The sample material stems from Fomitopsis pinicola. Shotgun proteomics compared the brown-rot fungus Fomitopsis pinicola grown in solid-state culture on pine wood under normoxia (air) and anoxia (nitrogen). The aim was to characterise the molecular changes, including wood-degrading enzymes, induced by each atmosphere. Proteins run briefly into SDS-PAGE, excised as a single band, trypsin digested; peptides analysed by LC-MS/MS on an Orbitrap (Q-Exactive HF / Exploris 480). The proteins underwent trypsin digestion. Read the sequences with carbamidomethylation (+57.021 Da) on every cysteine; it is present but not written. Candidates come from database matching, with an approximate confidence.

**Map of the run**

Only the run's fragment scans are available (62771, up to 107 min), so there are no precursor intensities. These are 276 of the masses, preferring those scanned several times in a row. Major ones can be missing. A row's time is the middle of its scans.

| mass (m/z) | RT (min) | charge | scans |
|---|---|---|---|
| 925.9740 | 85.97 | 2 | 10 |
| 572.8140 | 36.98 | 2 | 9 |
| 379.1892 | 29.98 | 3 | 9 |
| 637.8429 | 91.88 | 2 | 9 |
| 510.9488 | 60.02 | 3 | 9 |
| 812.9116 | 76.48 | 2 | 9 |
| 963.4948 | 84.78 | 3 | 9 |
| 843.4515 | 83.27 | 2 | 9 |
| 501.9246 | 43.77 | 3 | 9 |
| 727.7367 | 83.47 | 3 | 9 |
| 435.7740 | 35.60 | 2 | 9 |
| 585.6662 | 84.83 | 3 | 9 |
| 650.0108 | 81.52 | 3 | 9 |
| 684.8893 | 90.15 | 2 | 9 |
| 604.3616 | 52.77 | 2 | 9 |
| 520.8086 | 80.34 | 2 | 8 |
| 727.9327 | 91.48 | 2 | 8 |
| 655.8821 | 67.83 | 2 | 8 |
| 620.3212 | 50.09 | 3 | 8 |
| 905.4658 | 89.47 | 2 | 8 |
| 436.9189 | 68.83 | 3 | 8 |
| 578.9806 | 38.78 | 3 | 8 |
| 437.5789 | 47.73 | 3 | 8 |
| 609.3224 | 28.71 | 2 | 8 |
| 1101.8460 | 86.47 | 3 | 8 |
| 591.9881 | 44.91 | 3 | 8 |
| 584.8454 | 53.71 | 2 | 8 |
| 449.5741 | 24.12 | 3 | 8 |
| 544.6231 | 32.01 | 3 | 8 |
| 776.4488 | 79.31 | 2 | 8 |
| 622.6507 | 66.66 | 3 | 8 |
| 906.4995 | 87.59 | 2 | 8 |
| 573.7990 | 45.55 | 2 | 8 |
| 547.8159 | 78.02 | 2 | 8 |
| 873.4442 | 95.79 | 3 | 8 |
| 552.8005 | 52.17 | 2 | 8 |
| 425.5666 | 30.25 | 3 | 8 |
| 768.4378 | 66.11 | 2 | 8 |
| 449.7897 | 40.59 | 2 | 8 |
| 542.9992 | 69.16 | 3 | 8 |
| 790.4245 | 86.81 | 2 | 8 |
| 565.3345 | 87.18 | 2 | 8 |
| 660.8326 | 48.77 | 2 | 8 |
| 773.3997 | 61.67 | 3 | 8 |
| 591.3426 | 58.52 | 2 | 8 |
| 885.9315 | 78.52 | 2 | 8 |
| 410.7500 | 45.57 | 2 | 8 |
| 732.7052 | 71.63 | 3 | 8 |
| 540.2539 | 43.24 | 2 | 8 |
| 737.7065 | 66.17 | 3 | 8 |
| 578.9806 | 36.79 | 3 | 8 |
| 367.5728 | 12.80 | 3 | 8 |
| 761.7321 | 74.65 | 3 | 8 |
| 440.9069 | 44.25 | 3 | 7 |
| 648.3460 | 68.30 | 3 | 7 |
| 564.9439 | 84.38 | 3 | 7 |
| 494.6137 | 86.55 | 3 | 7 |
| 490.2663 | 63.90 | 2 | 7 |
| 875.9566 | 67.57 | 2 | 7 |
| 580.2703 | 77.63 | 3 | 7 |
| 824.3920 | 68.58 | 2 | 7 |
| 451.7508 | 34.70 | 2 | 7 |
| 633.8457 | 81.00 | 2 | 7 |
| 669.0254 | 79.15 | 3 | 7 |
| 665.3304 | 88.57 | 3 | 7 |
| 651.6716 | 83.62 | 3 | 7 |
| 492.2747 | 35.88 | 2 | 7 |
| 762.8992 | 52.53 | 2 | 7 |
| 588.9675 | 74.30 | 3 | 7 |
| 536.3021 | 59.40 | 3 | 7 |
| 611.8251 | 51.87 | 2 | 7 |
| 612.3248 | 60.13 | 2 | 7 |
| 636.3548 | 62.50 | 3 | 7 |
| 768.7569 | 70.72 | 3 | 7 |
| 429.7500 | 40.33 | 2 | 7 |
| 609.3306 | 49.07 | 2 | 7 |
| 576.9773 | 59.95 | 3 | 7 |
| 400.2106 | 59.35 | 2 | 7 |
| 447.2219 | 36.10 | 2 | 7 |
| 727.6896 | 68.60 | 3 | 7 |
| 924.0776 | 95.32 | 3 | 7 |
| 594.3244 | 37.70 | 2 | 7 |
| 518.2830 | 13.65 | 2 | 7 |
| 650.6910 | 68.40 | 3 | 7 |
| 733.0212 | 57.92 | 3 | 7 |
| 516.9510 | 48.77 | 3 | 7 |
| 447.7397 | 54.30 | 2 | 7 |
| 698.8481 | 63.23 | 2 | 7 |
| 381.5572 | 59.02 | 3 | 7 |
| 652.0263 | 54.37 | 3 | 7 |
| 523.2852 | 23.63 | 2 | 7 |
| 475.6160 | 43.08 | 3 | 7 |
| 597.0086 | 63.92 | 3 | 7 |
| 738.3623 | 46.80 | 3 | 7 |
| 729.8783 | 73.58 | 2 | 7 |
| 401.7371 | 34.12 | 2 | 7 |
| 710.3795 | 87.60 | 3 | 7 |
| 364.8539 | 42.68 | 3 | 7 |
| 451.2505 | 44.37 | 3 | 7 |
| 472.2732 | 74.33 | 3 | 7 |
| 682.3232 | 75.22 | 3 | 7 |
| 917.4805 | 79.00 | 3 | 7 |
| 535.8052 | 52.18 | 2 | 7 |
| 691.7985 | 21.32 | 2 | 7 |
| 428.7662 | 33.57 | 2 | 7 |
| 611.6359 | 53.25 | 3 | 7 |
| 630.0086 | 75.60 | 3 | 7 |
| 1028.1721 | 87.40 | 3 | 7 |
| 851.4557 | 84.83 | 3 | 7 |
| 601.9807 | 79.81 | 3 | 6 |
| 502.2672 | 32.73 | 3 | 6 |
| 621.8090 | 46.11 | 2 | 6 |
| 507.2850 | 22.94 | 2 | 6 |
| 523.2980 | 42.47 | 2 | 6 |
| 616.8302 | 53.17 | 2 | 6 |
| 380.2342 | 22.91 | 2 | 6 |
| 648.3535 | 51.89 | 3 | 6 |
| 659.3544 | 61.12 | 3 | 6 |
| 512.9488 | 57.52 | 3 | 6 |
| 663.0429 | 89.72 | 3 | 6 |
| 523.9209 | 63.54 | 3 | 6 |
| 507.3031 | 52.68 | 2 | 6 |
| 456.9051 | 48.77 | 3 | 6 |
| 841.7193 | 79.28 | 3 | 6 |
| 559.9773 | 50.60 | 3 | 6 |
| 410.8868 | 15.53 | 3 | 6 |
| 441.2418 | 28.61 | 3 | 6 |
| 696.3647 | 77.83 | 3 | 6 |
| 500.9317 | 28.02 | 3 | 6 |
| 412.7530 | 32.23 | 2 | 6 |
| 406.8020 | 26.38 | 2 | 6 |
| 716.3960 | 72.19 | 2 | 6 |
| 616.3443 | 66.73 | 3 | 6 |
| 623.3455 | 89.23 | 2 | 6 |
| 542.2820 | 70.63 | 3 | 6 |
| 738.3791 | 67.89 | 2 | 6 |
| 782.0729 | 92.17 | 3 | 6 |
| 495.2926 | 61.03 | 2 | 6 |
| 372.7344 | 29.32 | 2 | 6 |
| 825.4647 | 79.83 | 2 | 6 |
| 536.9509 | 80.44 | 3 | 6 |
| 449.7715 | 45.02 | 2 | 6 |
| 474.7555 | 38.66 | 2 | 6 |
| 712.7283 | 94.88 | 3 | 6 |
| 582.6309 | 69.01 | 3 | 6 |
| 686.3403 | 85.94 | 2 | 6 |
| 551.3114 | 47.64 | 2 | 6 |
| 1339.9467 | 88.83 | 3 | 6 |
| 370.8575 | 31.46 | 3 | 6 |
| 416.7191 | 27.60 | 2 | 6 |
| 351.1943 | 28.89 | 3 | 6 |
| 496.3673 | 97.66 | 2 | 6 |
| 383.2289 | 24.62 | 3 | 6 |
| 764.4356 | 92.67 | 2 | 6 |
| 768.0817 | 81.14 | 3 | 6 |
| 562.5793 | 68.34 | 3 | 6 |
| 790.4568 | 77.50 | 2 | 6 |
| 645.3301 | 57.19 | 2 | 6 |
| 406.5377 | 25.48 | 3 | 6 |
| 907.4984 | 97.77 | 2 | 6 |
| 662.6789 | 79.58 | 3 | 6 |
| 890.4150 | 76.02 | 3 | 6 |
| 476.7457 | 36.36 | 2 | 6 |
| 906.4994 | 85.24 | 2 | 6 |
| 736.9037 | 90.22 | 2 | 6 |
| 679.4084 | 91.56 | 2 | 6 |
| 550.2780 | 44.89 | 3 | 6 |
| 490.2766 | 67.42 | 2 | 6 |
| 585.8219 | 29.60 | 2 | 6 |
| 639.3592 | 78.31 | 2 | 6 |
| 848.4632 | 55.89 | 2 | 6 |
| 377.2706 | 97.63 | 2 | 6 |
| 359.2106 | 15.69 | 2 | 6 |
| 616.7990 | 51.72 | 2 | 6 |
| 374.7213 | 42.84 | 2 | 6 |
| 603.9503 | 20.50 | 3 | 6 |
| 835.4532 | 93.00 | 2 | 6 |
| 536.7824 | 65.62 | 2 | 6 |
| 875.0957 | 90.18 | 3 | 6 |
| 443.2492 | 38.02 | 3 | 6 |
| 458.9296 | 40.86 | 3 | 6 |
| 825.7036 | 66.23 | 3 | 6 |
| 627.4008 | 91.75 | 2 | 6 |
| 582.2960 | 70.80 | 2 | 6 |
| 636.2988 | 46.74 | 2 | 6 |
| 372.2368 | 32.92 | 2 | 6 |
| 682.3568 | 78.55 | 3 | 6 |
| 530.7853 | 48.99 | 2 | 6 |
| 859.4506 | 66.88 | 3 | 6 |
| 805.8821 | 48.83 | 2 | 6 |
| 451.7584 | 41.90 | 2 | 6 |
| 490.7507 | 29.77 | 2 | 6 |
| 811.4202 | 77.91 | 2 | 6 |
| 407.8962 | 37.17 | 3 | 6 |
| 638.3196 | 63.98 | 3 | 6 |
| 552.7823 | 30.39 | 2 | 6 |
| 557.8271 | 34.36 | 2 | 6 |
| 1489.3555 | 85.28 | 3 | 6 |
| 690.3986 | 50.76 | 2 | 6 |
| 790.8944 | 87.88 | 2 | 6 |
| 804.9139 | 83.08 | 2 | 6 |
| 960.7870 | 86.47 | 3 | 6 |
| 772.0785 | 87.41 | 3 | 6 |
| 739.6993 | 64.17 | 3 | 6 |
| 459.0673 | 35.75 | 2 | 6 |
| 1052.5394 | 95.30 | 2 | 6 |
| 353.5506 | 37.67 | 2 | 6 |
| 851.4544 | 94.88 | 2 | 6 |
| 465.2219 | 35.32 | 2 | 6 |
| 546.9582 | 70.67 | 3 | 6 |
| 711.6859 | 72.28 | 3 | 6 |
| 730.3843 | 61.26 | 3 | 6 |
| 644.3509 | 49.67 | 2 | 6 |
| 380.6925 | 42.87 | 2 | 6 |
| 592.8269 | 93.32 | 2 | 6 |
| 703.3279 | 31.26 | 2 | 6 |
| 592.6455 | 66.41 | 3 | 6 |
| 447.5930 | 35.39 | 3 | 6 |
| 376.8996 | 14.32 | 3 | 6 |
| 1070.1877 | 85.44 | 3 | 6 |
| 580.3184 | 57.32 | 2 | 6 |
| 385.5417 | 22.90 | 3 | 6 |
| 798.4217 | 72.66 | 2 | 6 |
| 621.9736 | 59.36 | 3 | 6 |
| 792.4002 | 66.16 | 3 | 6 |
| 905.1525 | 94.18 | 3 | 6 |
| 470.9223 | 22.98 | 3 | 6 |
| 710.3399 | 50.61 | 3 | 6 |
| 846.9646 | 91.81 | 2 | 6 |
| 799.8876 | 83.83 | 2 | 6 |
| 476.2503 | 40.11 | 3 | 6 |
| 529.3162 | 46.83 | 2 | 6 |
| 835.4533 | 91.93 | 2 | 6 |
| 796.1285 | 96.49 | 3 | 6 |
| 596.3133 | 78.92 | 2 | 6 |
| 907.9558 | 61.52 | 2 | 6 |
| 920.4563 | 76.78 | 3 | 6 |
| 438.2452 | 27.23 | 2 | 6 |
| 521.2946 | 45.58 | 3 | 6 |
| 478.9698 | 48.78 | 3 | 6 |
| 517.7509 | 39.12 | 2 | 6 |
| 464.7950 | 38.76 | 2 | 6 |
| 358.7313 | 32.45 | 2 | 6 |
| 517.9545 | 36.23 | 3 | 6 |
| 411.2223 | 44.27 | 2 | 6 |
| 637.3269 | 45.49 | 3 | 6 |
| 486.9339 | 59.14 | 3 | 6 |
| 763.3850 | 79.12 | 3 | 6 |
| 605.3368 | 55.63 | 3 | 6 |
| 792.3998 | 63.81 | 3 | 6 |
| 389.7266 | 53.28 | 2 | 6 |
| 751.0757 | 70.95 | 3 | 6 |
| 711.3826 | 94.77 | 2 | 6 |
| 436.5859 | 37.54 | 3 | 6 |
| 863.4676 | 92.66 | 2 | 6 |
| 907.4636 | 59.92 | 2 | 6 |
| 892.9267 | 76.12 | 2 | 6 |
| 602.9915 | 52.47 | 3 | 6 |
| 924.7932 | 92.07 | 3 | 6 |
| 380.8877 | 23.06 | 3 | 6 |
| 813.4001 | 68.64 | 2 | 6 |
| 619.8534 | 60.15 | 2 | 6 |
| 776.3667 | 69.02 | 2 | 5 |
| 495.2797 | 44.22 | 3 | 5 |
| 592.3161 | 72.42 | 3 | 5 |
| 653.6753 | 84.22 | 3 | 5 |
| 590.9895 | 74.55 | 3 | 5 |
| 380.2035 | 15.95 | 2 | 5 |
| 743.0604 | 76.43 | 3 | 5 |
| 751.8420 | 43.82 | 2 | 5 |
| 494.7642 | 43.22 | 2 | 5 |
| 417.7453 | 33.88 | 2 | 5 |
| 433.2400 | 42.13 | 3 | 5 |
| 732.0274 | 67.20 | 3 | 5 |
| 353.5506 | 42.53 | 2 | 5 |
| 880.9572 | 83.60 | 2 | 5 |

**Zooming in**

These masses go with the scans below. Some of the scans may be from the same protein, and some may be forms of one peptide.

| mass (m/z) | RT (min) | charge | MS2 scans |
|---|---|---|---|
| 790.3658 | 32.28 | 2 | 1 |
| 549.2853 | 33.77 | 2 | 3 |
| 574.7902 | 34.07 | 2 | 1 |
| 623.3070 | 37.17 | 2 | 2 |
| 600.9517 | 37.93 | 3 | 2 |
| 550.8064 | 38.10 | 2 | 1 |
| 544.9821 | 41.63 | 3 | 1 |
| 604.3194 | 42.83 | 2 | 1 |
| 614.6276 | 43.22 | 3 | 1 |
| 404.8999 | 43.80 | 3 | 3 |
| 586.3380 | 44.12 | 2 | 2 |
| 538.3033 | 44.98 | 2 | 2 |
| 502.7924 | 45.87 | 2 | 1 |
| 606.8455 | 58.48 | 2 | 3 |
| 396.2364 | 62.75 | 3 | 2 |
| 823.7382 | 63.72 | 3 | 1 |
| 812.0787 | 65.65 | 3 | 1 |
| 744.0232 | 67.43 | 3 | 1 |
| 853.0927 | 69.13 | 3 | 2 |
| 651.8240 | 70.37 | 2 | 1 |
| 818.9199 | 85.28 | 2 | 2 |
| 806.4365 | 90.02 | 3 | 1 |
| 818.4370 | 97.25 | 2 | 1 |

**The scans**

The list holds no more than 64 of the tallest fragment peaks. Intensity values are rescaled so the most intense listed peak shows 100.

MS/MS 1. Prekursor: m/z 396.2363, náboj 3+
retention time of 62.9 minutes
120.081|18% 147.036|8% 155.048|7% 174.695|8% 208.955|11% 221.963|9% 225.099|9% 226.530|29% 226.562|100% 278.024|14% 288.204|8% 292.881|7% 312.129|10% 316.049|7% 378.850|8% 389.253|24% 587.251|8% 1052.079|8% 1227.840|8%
Shortlist:
1. SHSIFLITIR	90%
Source protein: Kinesin motor domain-containing protein (FOMPIDRAFT_1021204, S8FYL1, Fomitopsis schrenkii)
Identified fragments:
120.081 → Imm-F
225.099 → b2
288.204 → y2
312.129 → b3
389.253 → y3

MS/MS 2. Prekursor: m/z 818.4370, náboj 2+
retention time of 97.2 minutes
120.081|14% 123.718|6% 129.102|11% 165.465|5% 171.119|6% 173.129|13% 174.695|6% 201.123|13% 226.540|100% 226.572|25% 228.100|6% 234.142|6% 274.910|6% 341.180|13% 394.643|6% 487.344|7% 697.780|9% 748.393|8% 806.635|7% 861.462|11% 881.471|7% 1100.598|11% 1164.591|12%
Shortlist:
1. SLSALGM[Oxidation]VINALTDSK	90%
Source protein: Kinesin motor domain-containing protein (FOMPIDRAFT_1021204, S8FYL1, Fomitopsis schrenkii)
Identified fragments:
129.102 → y1-H2O
173.129 → a2
201.123 → b2
234.142 → y2
341.180 → b4-H2O
748.393 → y7
861.462 → y8
1100.598 → y11-CH4SO
1164.591 → y11

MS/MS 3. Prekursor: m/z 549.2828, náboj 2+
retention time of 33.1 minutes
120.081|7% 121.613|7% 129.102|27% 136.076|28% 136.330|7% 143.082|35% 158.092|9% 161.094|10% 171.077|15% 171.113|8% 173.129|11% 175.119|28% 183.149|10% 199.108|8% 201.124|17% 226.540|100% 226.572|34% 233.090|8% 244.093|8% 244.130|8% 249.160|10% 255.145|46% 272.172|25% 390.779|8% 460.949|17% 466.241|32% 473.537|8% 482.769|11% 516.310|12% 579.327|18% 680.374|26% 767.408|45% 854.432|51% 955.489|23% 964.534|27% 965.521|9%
Shortlist:
1. AATSSTLSFGR	99%
Source protein: Kinesin motor domain-containing protein (FOMPIDRAFT_1021204, S8FYL1, Fomitopsis schrenkii)
Identified fragments:
120.081 → Imm-F
143.082 → b2
158.092 → y1-NH3
175.119 → y1
244.130 → b3
466.241 → y4
579.327 → y5
680.374 → y6
767.408 → y7
854.432 → y8
955.489 → y9

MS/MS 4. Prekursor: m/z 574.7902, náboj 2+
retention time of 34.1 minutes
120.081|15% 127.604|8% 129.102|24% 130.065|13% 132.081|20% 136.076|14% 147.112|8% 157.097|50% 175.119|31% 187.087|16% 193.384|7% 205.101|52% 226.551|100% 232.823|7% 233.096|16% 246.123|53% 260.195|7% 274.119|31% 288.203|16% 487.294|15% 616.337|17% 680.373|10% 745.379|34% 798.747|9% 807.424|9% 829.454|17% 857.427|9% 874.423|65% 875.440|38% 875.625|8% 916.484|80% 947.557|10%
Shortlist:
1. TMSGQLNELR	90%
Source protein: Kinesin motor domain-containing protein (FOMPIDRAFT_1021204, S8FYL1, Fomitopsis schrenkii)
Identified fragments:
175.119 → y1
205.101 → a2
233.096 → b2
288.203 → y2
829.454 → y7
916.484 → y8

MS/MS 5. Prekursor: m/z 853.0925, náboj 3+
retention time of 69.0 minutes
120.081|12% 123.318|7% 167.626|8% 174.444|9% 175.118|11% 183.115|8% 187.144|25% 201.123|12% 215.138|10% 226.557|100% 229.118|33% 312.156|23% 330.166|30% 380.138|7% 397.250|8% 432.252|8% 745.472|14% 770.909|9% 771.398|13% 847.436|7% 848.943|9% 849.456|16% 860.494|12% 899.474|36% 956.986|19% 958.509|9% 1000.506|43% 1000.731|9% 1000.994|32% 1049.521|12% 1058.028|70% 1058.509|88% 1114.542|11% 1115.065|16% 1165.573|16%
Shortlist:
1. LDTIDSDTGVSTLTYDDITTVRR	99%
Source protein: Kinesin motor domain-containing protein (FOMPIDRAFT_1021204, S8FYL1, Fomitopsis schrenkii)
Identified fragments:
175.118 → y1
187.144 → int TI-CO
201.123 → a2
215.138 → int TI
229.118 → b2
312.156 → b3-H2O
330.166 → b3
745.472 → y6
770.909 → y13 2+
848.943 → y15 2+
860.494 → y7
899.474 → y16 2+
956.986 → y17 2+
958.509 → y8-NH3
1000.506 → y18 2+
1058.028 → y19 2+
1114.542 → y20 2+

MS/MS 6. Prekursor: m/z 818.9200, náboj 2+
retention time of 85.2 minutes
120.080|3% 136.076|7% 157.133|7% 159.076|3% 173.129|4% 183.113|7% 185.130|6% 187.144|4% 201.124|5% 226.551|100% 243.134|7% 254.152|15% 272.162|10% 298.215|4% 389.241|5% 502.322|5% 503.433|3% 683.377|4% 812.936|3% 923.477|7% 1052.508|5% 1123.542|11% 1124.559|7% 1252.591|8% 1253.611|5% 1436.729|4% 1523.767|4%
Shortlist:
1. ISALEAEYEELLEK	99%
Source protein: Kinesin motor domain-containing protein (FOMPIDRAFT_1021204, S8FYL1, Fomitopsis schrenkii)
Identified fragments:
136.076 → Imm-Y
173.129 → a2
183.113 → b2-H2O
201.124 → b2
254.152 → b3-H2O
272.162 → b3
389.241 → y3
502.322 → y4
923.477 → y7
1052.508 → y8
1123.542 → y9
1252.591 → y10
1436.729 → y12
1523.767 → y13

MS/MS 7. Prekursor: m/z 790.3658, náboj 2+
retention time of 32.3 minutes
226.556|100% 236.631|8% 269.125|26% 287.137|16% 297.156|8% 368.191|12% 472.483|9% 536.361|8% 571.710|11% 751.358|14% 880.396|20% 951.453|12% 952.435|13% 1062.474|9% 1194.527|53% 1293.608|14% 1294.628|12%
Shortlist:
1. AGGTVDQAEWTTSEK	90%
Source protein: Kinesin motor domain-containing protein (FOMPIDRAFT_1021204, S8FYL1, Fomitopsis schrenkii)
Identified fragments:
269.125 → b4-H2O
287.137 → b4
368.191 → b5-H2O
751.358 → y6
880.396 → y7
951.453 → y8
1062.474 → y9-NH3
1194.527 → y10
1293.608 → y11

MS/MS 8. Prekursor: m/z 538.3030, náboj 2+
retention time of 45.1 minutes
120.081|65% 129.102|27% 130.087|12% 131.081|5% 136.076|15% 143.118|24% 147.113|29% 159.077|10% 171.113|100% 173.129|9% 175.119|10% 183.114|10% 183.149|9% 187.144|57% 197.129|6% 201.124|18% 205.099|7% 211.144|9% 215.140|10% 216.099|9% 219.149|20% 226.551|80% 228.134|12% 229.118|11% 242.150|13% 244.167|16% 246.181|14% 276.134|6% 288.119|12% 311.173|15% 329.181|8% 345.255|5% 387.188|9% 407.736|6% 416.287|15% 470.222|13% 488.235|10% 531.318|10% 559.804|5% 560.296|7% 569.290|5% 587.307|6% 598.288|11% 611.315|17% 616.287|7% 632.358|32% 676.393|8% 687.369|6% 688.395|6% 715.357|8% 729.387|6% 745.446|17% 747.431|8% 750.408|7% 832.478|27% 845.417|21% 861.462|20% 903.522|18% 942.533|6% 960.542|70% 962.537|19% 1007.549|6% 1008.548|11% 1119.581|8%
Shortlist:
1. TLNATIDSLK	98%
Source protein: Kinesin motor domain-containing protein (FOMPIDRAFT_1021204, S8FYL1, Fomitopsis schrenkii)
Identified fragments:
129.102 → y1-H2O
130.087 → y1-NH3
147.113 → y1
187.144 → a2
197.129 → b2-H2O
215.140 → b2
311.173 → b3-H2O
329.181 → b3
676.393 → y6
729.387 → b7
747.431 → y7
861.462 → y8

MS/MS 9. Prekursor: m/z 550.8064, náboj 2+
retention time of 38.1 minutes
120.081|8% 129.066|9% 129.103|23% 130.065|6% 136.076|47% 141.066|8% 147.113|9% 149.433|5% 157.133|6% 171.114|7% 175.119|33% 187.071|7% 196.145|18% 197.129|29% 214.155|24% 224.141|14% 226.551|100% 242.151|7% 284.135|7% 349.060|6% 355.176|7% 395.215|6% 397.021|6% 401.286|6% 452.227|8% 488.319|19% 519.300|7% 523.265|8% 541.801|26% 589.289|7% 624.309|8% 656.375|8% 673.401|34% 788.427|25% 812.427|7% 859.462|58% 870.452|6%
Shortlist:
1. QLADGQSLIR	99%
Source protein: Kinesin motor domain-containing protein (FOMPIDRAFT_1021204, S8FYL1, Fomitopsis schrenkii)
Identified fragments:
175.119 → y1
187.071 → int AD
214.155 → a2
224.141 → b2-H2O
242.151 → b2
401.286 → y3
488.319 → y4
541.801 → parent-H2O 2+
656.375 → y6-NH3
673.401 → y6
788.427 → y7
859.462 → y8

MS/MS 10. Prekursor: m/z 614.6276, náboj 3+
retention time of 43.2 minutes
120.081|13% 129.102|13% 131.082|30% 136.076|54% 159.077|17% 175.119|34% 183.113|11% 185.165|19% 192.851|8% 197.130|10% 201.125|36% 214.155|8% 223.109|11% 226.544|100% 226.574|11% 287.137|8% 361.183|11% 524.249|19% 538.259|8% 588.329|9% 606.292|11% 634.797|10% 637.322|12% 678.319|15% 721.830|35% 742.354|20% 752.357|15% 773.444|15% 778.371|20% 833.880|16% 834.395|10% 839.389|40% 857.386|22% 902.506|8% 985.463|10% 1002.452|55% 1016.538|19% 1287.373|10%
Shortlist:
1. SAQLSSGPEKDGFTFDR	99%
Source protein: Kinesin motor domain-containing protein (FOMPIDRAFT_1021204, S8FYL1, Fomitopsis schrenkii)
Identified fragments:
120.081 → Imm-F
131.082 → a2
159.077 → b2
175.119 → y1
183.113 → int LS-H2O
201.125 → int LS
287.137 → b3
538.259 → y4
606.292 → y10 2+
634.797 → y11 2+
678.319 → y12 2+
721.830 → y13 2+
742.354 → y6
778.371 → y14 2+
833.880 → y15-NH3 2+
834.395 → b16 2+
839.389 → b9-H2O
857.386 → b9
985.463 → y8

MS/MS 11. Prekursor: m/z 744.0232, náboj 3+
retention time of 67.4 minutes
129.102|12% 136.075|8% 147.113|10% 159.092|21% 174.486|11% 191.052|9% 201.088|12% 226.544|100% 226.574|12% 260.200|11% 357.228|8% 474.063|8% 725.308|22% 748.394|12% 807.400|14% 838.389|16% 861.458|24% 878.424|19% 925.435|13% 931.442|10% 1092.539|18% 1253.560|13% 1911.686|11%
Shortlist:
1. TIHEEEVSNVDVAESMAELK	90%
Source protein: Kinesin motor domain-containing protein (FOMPIDRAFT_1021204, S8FYL1, Fomitopsis schrenkii)
Identified fragments:
129.102 → y1-H2O
147.113 → y1
260.200 → y2
807.400 → y7
838.389 → b7
878.424 → y8
925.435 → b8
1092.539 → y10
1253.560 → b11

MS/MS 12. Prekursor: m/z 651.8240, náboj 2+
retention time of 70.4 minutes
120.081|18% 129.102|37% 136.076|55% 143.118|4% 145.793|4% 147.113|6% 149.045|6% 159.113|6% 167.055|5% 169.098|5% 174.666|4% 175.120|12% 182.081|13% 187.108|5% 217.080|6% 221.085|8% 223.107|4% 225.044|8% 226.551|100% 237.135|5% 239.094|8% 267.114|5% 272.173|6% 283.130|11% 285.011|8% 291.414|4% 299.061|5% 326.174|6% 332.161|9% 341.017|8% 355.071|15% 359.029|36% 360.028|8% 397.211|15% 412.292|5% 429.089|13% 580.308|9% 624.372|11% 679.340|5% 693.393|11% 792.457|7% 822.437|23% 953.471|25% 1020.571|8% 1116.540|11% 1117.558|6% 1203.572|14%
Shortlist:
1. VSYMEIYLER	99%
Source protein: Kinesin motor domain-containing protein (FOMPIDRAFT_1021204, S8FYL1, Fomitopsis schrenkii)
Identified fragments:
136.076 → Imm-Y
159.113 → a2
169.098 → b2-H2O
175.120 → y1
187.108 → b2
332.161 → b3-H2O
580.308 → y4
693.393 → y5
822.437 → y6
953.471 → y7
1116.540 → y8
1203.572 → y9

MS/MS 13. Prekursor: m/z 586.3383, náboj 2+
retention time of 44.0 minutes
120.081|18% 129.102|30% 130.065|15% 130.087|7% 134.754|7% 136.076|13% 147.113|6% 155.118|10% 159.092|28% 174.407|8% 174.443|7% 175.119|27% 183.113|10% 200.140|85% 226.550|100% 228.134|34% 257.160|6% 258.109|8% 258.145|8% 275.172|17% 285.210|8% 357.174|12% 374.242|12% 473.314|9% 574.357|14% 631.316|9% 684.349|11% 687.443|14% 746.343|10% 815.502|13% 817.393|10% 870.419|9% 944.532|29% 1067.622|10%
Shortlist:
1. NLEQLTVVQK	99%
Source protein: Kinesin motor domain-containing protein (FOMPIDRAFT_1021204, S8FYL1, Fomitopsis schrenkii)
Identified fragments:
129.102 → y1-H2O
130.087 → y1-NH3
147.113 → y1
200.140 → a2
228.134 → b2
257.160 → y2-H2O
258.109 → int EQ
258.145 → y2-NH3
275.172 → y2
357.174 → b3
374.242 → y3
473.314 → y4
574.357 → y5
687.443 → y6
815.502 → y7
944.532 → y8

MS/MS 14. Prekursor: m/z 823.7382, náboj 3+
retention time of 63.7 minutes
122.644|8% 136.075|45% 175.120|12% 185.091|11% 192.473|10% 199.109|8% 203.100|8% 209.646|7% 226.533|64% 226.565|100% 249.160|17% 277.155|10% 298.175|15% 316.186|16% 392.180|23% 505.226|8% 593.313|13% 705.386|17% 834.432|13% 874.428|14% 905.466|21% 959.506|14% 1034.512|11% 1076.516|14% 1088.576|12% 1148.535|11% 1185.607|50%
Shortlist:
1. TTLIINCSPSAYNEAETQSTLR	90%
Source protein: Kinesin motor domain-containing protein (FOMPIDRAFT_1021204, S8FYL1, Fomitopsis schrenkii)
Identified fragments:
136.075 → Imm-Y
175.120 → y1
185.091 → b2-H2O
203.100 → b2
298.175 → b3-H2O
316.186 → b3
705.386 → y6
834.432 → y7
905.466 → y8
1034.512 → y9
1148.535 → y10

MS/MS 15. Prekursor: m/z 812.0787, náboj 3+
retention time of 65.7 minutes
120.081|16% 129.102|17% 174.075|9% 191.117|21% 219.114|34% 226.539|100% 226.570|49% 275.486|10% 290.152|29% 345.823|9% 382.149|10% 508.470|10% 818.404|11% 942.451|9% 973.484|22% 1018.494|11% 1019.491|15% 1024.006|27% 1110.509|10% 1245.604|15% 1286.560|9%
Shortlist:
1. AFAVTSAGIEGGKNLAESAQDLER	60%
Source protein: Kinesin motor domain-containing protein (FOMPIDRAFT_1021204, S8FYL1, Fomitopsis schrenkii), if the peptide is right
Identified fragments:
120.081 → Imm-F
191.117 → a2
219.114 → b2
290.152 → b3
818.404 → y7
1018.494 → y9
1245.604 → y11

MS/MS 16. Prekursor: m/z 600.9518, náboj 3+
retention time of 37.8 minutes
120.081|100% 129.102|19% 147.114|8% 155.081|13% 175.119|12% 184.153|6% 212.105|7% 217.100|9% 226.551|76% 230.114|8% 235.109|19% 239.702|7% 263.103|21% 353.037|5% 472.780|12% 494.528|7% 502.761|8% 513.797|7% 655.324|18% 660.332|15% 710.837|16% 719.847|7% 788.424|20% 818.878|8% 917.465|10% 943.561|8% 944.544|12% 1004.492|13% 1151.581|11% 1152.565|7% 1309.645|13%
Shortlist:
1. FDTQGTFSEKDEQLR	99%
Source protein: Kinesin motor domain-containing protein (FOMPIDRAFT_1021204, S8FYL1, Fomitopsis schrenkii)
Identified fragments:
120.081 → Imm-F
175.119 → y1
212.105 → int TQ-H2O
230.114 → int TQ
235.109 → a2
263.103 → b2
502.761 → y8 2+
655.324 → y11 2+
660.332 → y5
710.837 → y12-NH3 2+
788.424 → y6
818.878 → y14-NH3 2+
917.465 → y7
1004.492 → y8
1151.581 → y9
1309.645 → y11

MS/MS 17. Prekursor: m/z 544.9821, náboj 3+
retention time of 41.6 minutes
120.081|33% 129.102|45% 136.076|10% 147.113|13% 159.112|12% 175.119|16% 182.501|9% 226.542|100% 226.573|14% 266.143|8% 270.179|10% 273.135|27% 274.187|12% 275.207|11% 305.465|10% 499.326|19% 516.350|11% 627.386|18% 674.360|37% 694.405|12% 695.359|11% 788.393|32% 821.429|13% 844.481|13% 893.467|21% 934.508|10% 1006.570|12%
Shortlist:
1. KAISVQLAEFDGVKK	90%
Source protein: Kinesin motor domain-containing protein (FOMPIDRAFT_1021204, S8FYL1, Fomitopsis schrenkii)
Identified fragments:
120.081 → Imm-F
129.102 → y1-H2O
147.113 → y1
275.207 → y2
499.326 → b5
627.386 → b6
893.467 → y8
1006.570 → y9

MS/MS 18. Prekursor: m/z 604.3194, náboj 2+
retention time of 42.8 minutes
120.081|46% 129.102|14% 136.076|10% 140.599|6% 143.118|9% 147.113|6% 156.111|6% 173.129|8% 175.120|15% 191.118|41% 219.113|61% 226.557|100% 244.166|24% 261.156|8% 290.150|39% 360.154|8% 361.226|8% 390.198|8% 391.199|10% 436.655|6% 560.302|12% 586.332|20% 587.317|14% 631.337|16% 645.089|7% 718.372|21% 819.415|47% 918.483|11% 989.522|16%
Shortlist:
1. AFAVTSAGIEGGK	99%
Source protein: Kinesin motor domain-containing protein (FOMPIDRAFT_1021204, S8FYL1, Fomitopsis schrenkii)
Identified fragments:
120.081 → Imm-F
129.102 → y1-H2O
147.113 → y1
191.118 → a2
219.113 → b2
261.156 → y3
290.150 → b3
390.198 → y4
560.302 → y6
631.337 → y7
718.372 → y8
819.415 → y9
918.483 → y10
989.522 → y11

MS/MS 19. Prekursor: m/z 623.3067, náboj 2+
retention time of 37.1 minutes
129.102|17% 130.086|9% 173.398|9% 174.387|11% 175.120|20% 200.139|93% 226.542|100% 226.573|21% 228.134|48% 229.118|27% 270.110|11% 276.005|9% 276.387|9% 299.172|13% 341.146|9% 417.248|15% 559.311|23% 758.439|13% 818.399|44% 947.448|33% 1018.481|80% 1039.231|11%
Shortlist:
1. NLAESAQDLER	99%
Source protein: Kinesin motor domain-containing protein (FOMPIDRAFT_1021204, S8FYL1, Fomitopsis schrenkii)
Identified fragments:
175.120 → y1
200.139 → a2
228.134 → b2
229.118 → int DL
299.172 → b3
417.248 → y3
818.399 → y7
947.448 → y8
1018.481 → y9

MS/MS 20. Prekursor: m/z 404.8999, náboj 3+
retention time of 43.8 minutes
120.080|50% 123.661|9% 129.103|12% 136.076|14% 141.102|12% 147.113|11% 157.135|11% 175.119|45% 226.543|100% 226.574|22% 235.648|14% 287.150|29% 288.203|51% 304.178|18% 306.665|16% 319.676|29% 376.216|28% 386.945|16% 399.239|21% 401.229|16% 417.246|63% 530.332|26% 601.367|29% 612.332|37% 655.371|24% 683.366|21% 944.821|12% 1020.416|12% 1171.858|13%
Shortlist:
1. FRPPNALELR	99%
Source protein: Kinesin motor domain-containing protein (FOMPIDRAFT_1021204, S8FYL1, Fomitopsis schrenkii)
Identified fragments:
120.080 → Imm-F
175.119 → y1
287.150 → b2-NH3
288.203 → y2
304.178 → b2
306.665 → b5 2+
399.239 → y3-H2O
401.229 → b3
417.246 → y3
530.332 → y4
601.367 → y5
612.332 → b5
655.371 → a6
683.366 → b6

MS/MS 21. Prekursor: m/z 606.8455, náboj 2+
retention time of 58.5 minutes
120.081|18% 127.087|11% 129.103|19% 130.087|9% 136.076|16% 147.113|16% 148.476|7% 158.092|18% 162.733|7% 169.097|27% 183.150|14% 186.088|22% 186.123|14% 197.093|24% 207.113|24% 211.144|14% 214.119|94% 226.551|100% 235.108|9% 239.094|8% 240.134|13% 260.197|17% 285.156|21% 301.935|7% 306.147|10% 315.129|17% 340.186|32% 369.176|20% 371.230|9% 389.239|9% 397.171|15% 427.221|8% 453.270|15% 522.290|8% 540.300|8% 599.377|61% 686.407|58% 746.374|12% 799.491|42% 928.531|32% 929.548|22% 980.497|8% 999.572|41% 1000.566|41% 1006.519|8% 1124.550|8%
Shortlist:
1. VNAELSPLELK	99%
Source protein: Kinesin motor domain-containing protein (FOMPIDRAFT_1021204, S8FYL1, Fomitopsis schrenkii)
Identified fragments:
129.103 → y1-H2O
130.087 → y1-NH3
147.113 → y1
158.092 → int NA-CO
183.150 → int PL-CO
186.088 → int NA
186.123 → a2
197.093 → b2-NH3
211.144 → int PL
214.119 → b2
260.197 → y2
285.156 → b3
315.129 → int NAE
340.186 → int PLE
371.230 → y3-H2O
389.239 → y3
397.171 → b4-NH3
427.221 → int ELSP
453.270 → int PLEL
599.377 → y5
686.407 → y6
799.491 → y7
928.531 → y8
999.572 → y9

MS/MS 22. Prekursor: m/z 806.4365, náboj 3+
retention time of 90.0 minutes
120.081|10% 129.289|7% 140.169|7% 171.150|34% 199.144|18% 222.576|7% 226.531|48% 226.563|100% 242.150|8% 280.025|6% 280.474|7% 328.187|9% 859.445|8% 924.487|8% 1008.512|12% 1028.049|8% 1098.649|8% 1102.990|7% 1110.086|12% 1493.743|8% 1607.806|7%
Shortlist:
1. VVELEIQLDEIKEQYSNVIR	90%
Source protein: Kinesin motor domain-containing protein (FOMPIDRAFT_1021204, S8FYL1, Fomitopsis schrenkii)
Identified fragments:
171.150 → a2
199.144 → b2
328.187 → b3
859.445 → y14-NH3 2+
1008.512 → y8
1110.086 → y18 2+

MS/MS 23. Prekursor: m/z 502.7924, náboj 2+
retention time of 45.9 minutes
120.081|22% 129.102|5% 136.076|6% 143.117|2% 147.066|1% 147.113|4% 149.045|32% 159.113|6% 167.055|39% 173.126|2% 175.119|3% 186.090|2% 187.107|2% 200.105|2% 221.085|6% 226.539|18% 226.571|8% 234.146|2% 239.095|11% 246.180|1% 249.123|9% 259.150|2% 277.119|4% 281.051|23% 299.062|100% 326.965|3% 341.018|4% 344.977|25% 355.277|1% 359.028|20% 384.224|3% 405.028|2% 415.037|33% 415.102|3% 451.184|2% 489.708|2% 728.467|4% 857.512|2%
Shortlist:
1. FEAQLAVVK	90%
Source protein: Kinesin motor domain-containing protein (FOMPIDRAFT_1021204, S8FYL1, Fomitopsis schrenkii)
Identified fragments:
120.081 → Imm-F
129.102 → y1-H2O
147.113 → y1
246.180 → y2
249.123 → a2
277.119 → b2
728.467 → y7
857.512 → y8

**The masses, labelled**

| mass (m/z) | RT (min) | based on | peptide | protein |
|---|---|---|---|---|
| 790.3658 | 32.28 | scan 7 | AGGTVDQAEWTTSEK | Kinesin motor domain-containing protein (S8FYL1) |
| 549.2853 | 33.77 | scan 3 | AATSSTLSFGR | Kinesin motor domain-containing protein (S8FYL1) |
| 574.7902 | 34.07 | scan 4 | TMSGQLNELR | Kinesin motor domain-containing protein (S8FYL1) |
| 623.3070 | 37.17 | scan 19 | NLAESAQDLER | Kinesin motor domain-containing protein (S8FYL1) |
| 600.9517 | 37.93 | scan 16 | FDTQGTFSEKDEQLR | Kinesin motor domain-containing protein (S8FYL1) |
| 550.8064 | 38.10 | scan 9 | QLADGQSLIR | Kinesin motor domain-containing protein (S8FYL1) |
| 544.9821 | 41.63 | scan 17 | KAISVQLAEFDGVKK | Kinesin motor domain-containing protein (S8FYL1) |
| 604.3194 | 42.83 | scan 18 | AFAVTSAGIEGGK | Kinesin motor domain-containing protein (S8FYL1) |
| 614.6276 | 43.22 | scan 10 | SAQLSSGPEKDGFTFDR | Kinesin motor domain-containing protein (S8FYL1) |
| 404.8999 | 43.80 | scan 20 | FRPPNALELR | Kinesin motor domain-containing protein (S8FYL1) |
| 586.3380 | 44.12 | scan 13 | NLEQLTVVQK | Kinesin motor domain-containing protein (S8FYL1) |
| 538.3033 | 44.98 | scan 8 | TLNATIDSLK | Kinesin motor domain-containing protein (S8FYL1) |
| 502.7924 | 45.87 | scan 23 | FEAQLAVVK | Kinesin motor domain-containing protein (S8FYL1) |
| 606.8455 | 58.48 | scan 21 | VNAELSPLELK | Kinesin motor domain-containing protein (S8FYL1) |
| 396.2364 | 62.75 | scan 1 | SHSIFLITIR | Kinesin motor domain-containing protein (S8FYL1) |
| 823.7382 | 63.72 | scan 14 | TTLIINCSPSAYNEAETQSTLR | Kinesin motor domain-containing protein (S8FYL1) |
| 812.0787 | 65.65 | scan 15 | AFAVTSAGIEGGKNLAESAQDLER (uncertain) | Kinesin motor domain-containing protein (S8FYL1), if the peptide is right |
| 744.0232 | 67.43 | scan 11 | TIHEEEVSNVDVAESMAELK | Kinesin motor domain-containing protein (S8FYL1) |
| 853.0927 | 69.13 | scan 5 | LDTIDSDTGVSTLTYDDITTVRR | Kinesin motor domain-containing protein (S8FYL1) |
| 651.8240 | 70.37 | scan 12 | VSYMEIYLER | Kinesin motor domain-containing protein (S8FYL1) |
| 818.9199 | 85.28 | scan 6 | ISALEAEYEELLEK | Kinesin motor domain-containing protein (S8FYL1) |
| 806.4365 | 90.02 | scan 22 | VVELEIQLDEIKEQYSNVIR | Kinesin motor domain-containing protein (S8FYL1) |
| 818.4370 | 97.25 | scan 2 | SLSALGM[Oxidation]VINALTDSK | Kinesin motor domain-containing protein (S8FYL1) |

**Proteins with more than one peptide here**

- Scans 1, 2, 3, 4, 5, 6, 7, 8, 9, 10, 11, 12, 13, 14, 16, 17, 18, 19, 20, 21, 22 and 23: 22 peptides of Kinesin motor domain-containing protein (FOMPIDRAFT_1021204, S8FYL1, Fomitopsis schrenkii). These scans cover residues 12-21, 41-57, 140-149, 212-221, 265-280, 305-326, 340-350, 379-393, 498-507, 575-589, 595-627, 654-687, 721-730, 739-762, 765-779, 792-811, 828-837, 885-893 and 904-914 of its 969 residues. Scan 15 may belong here too.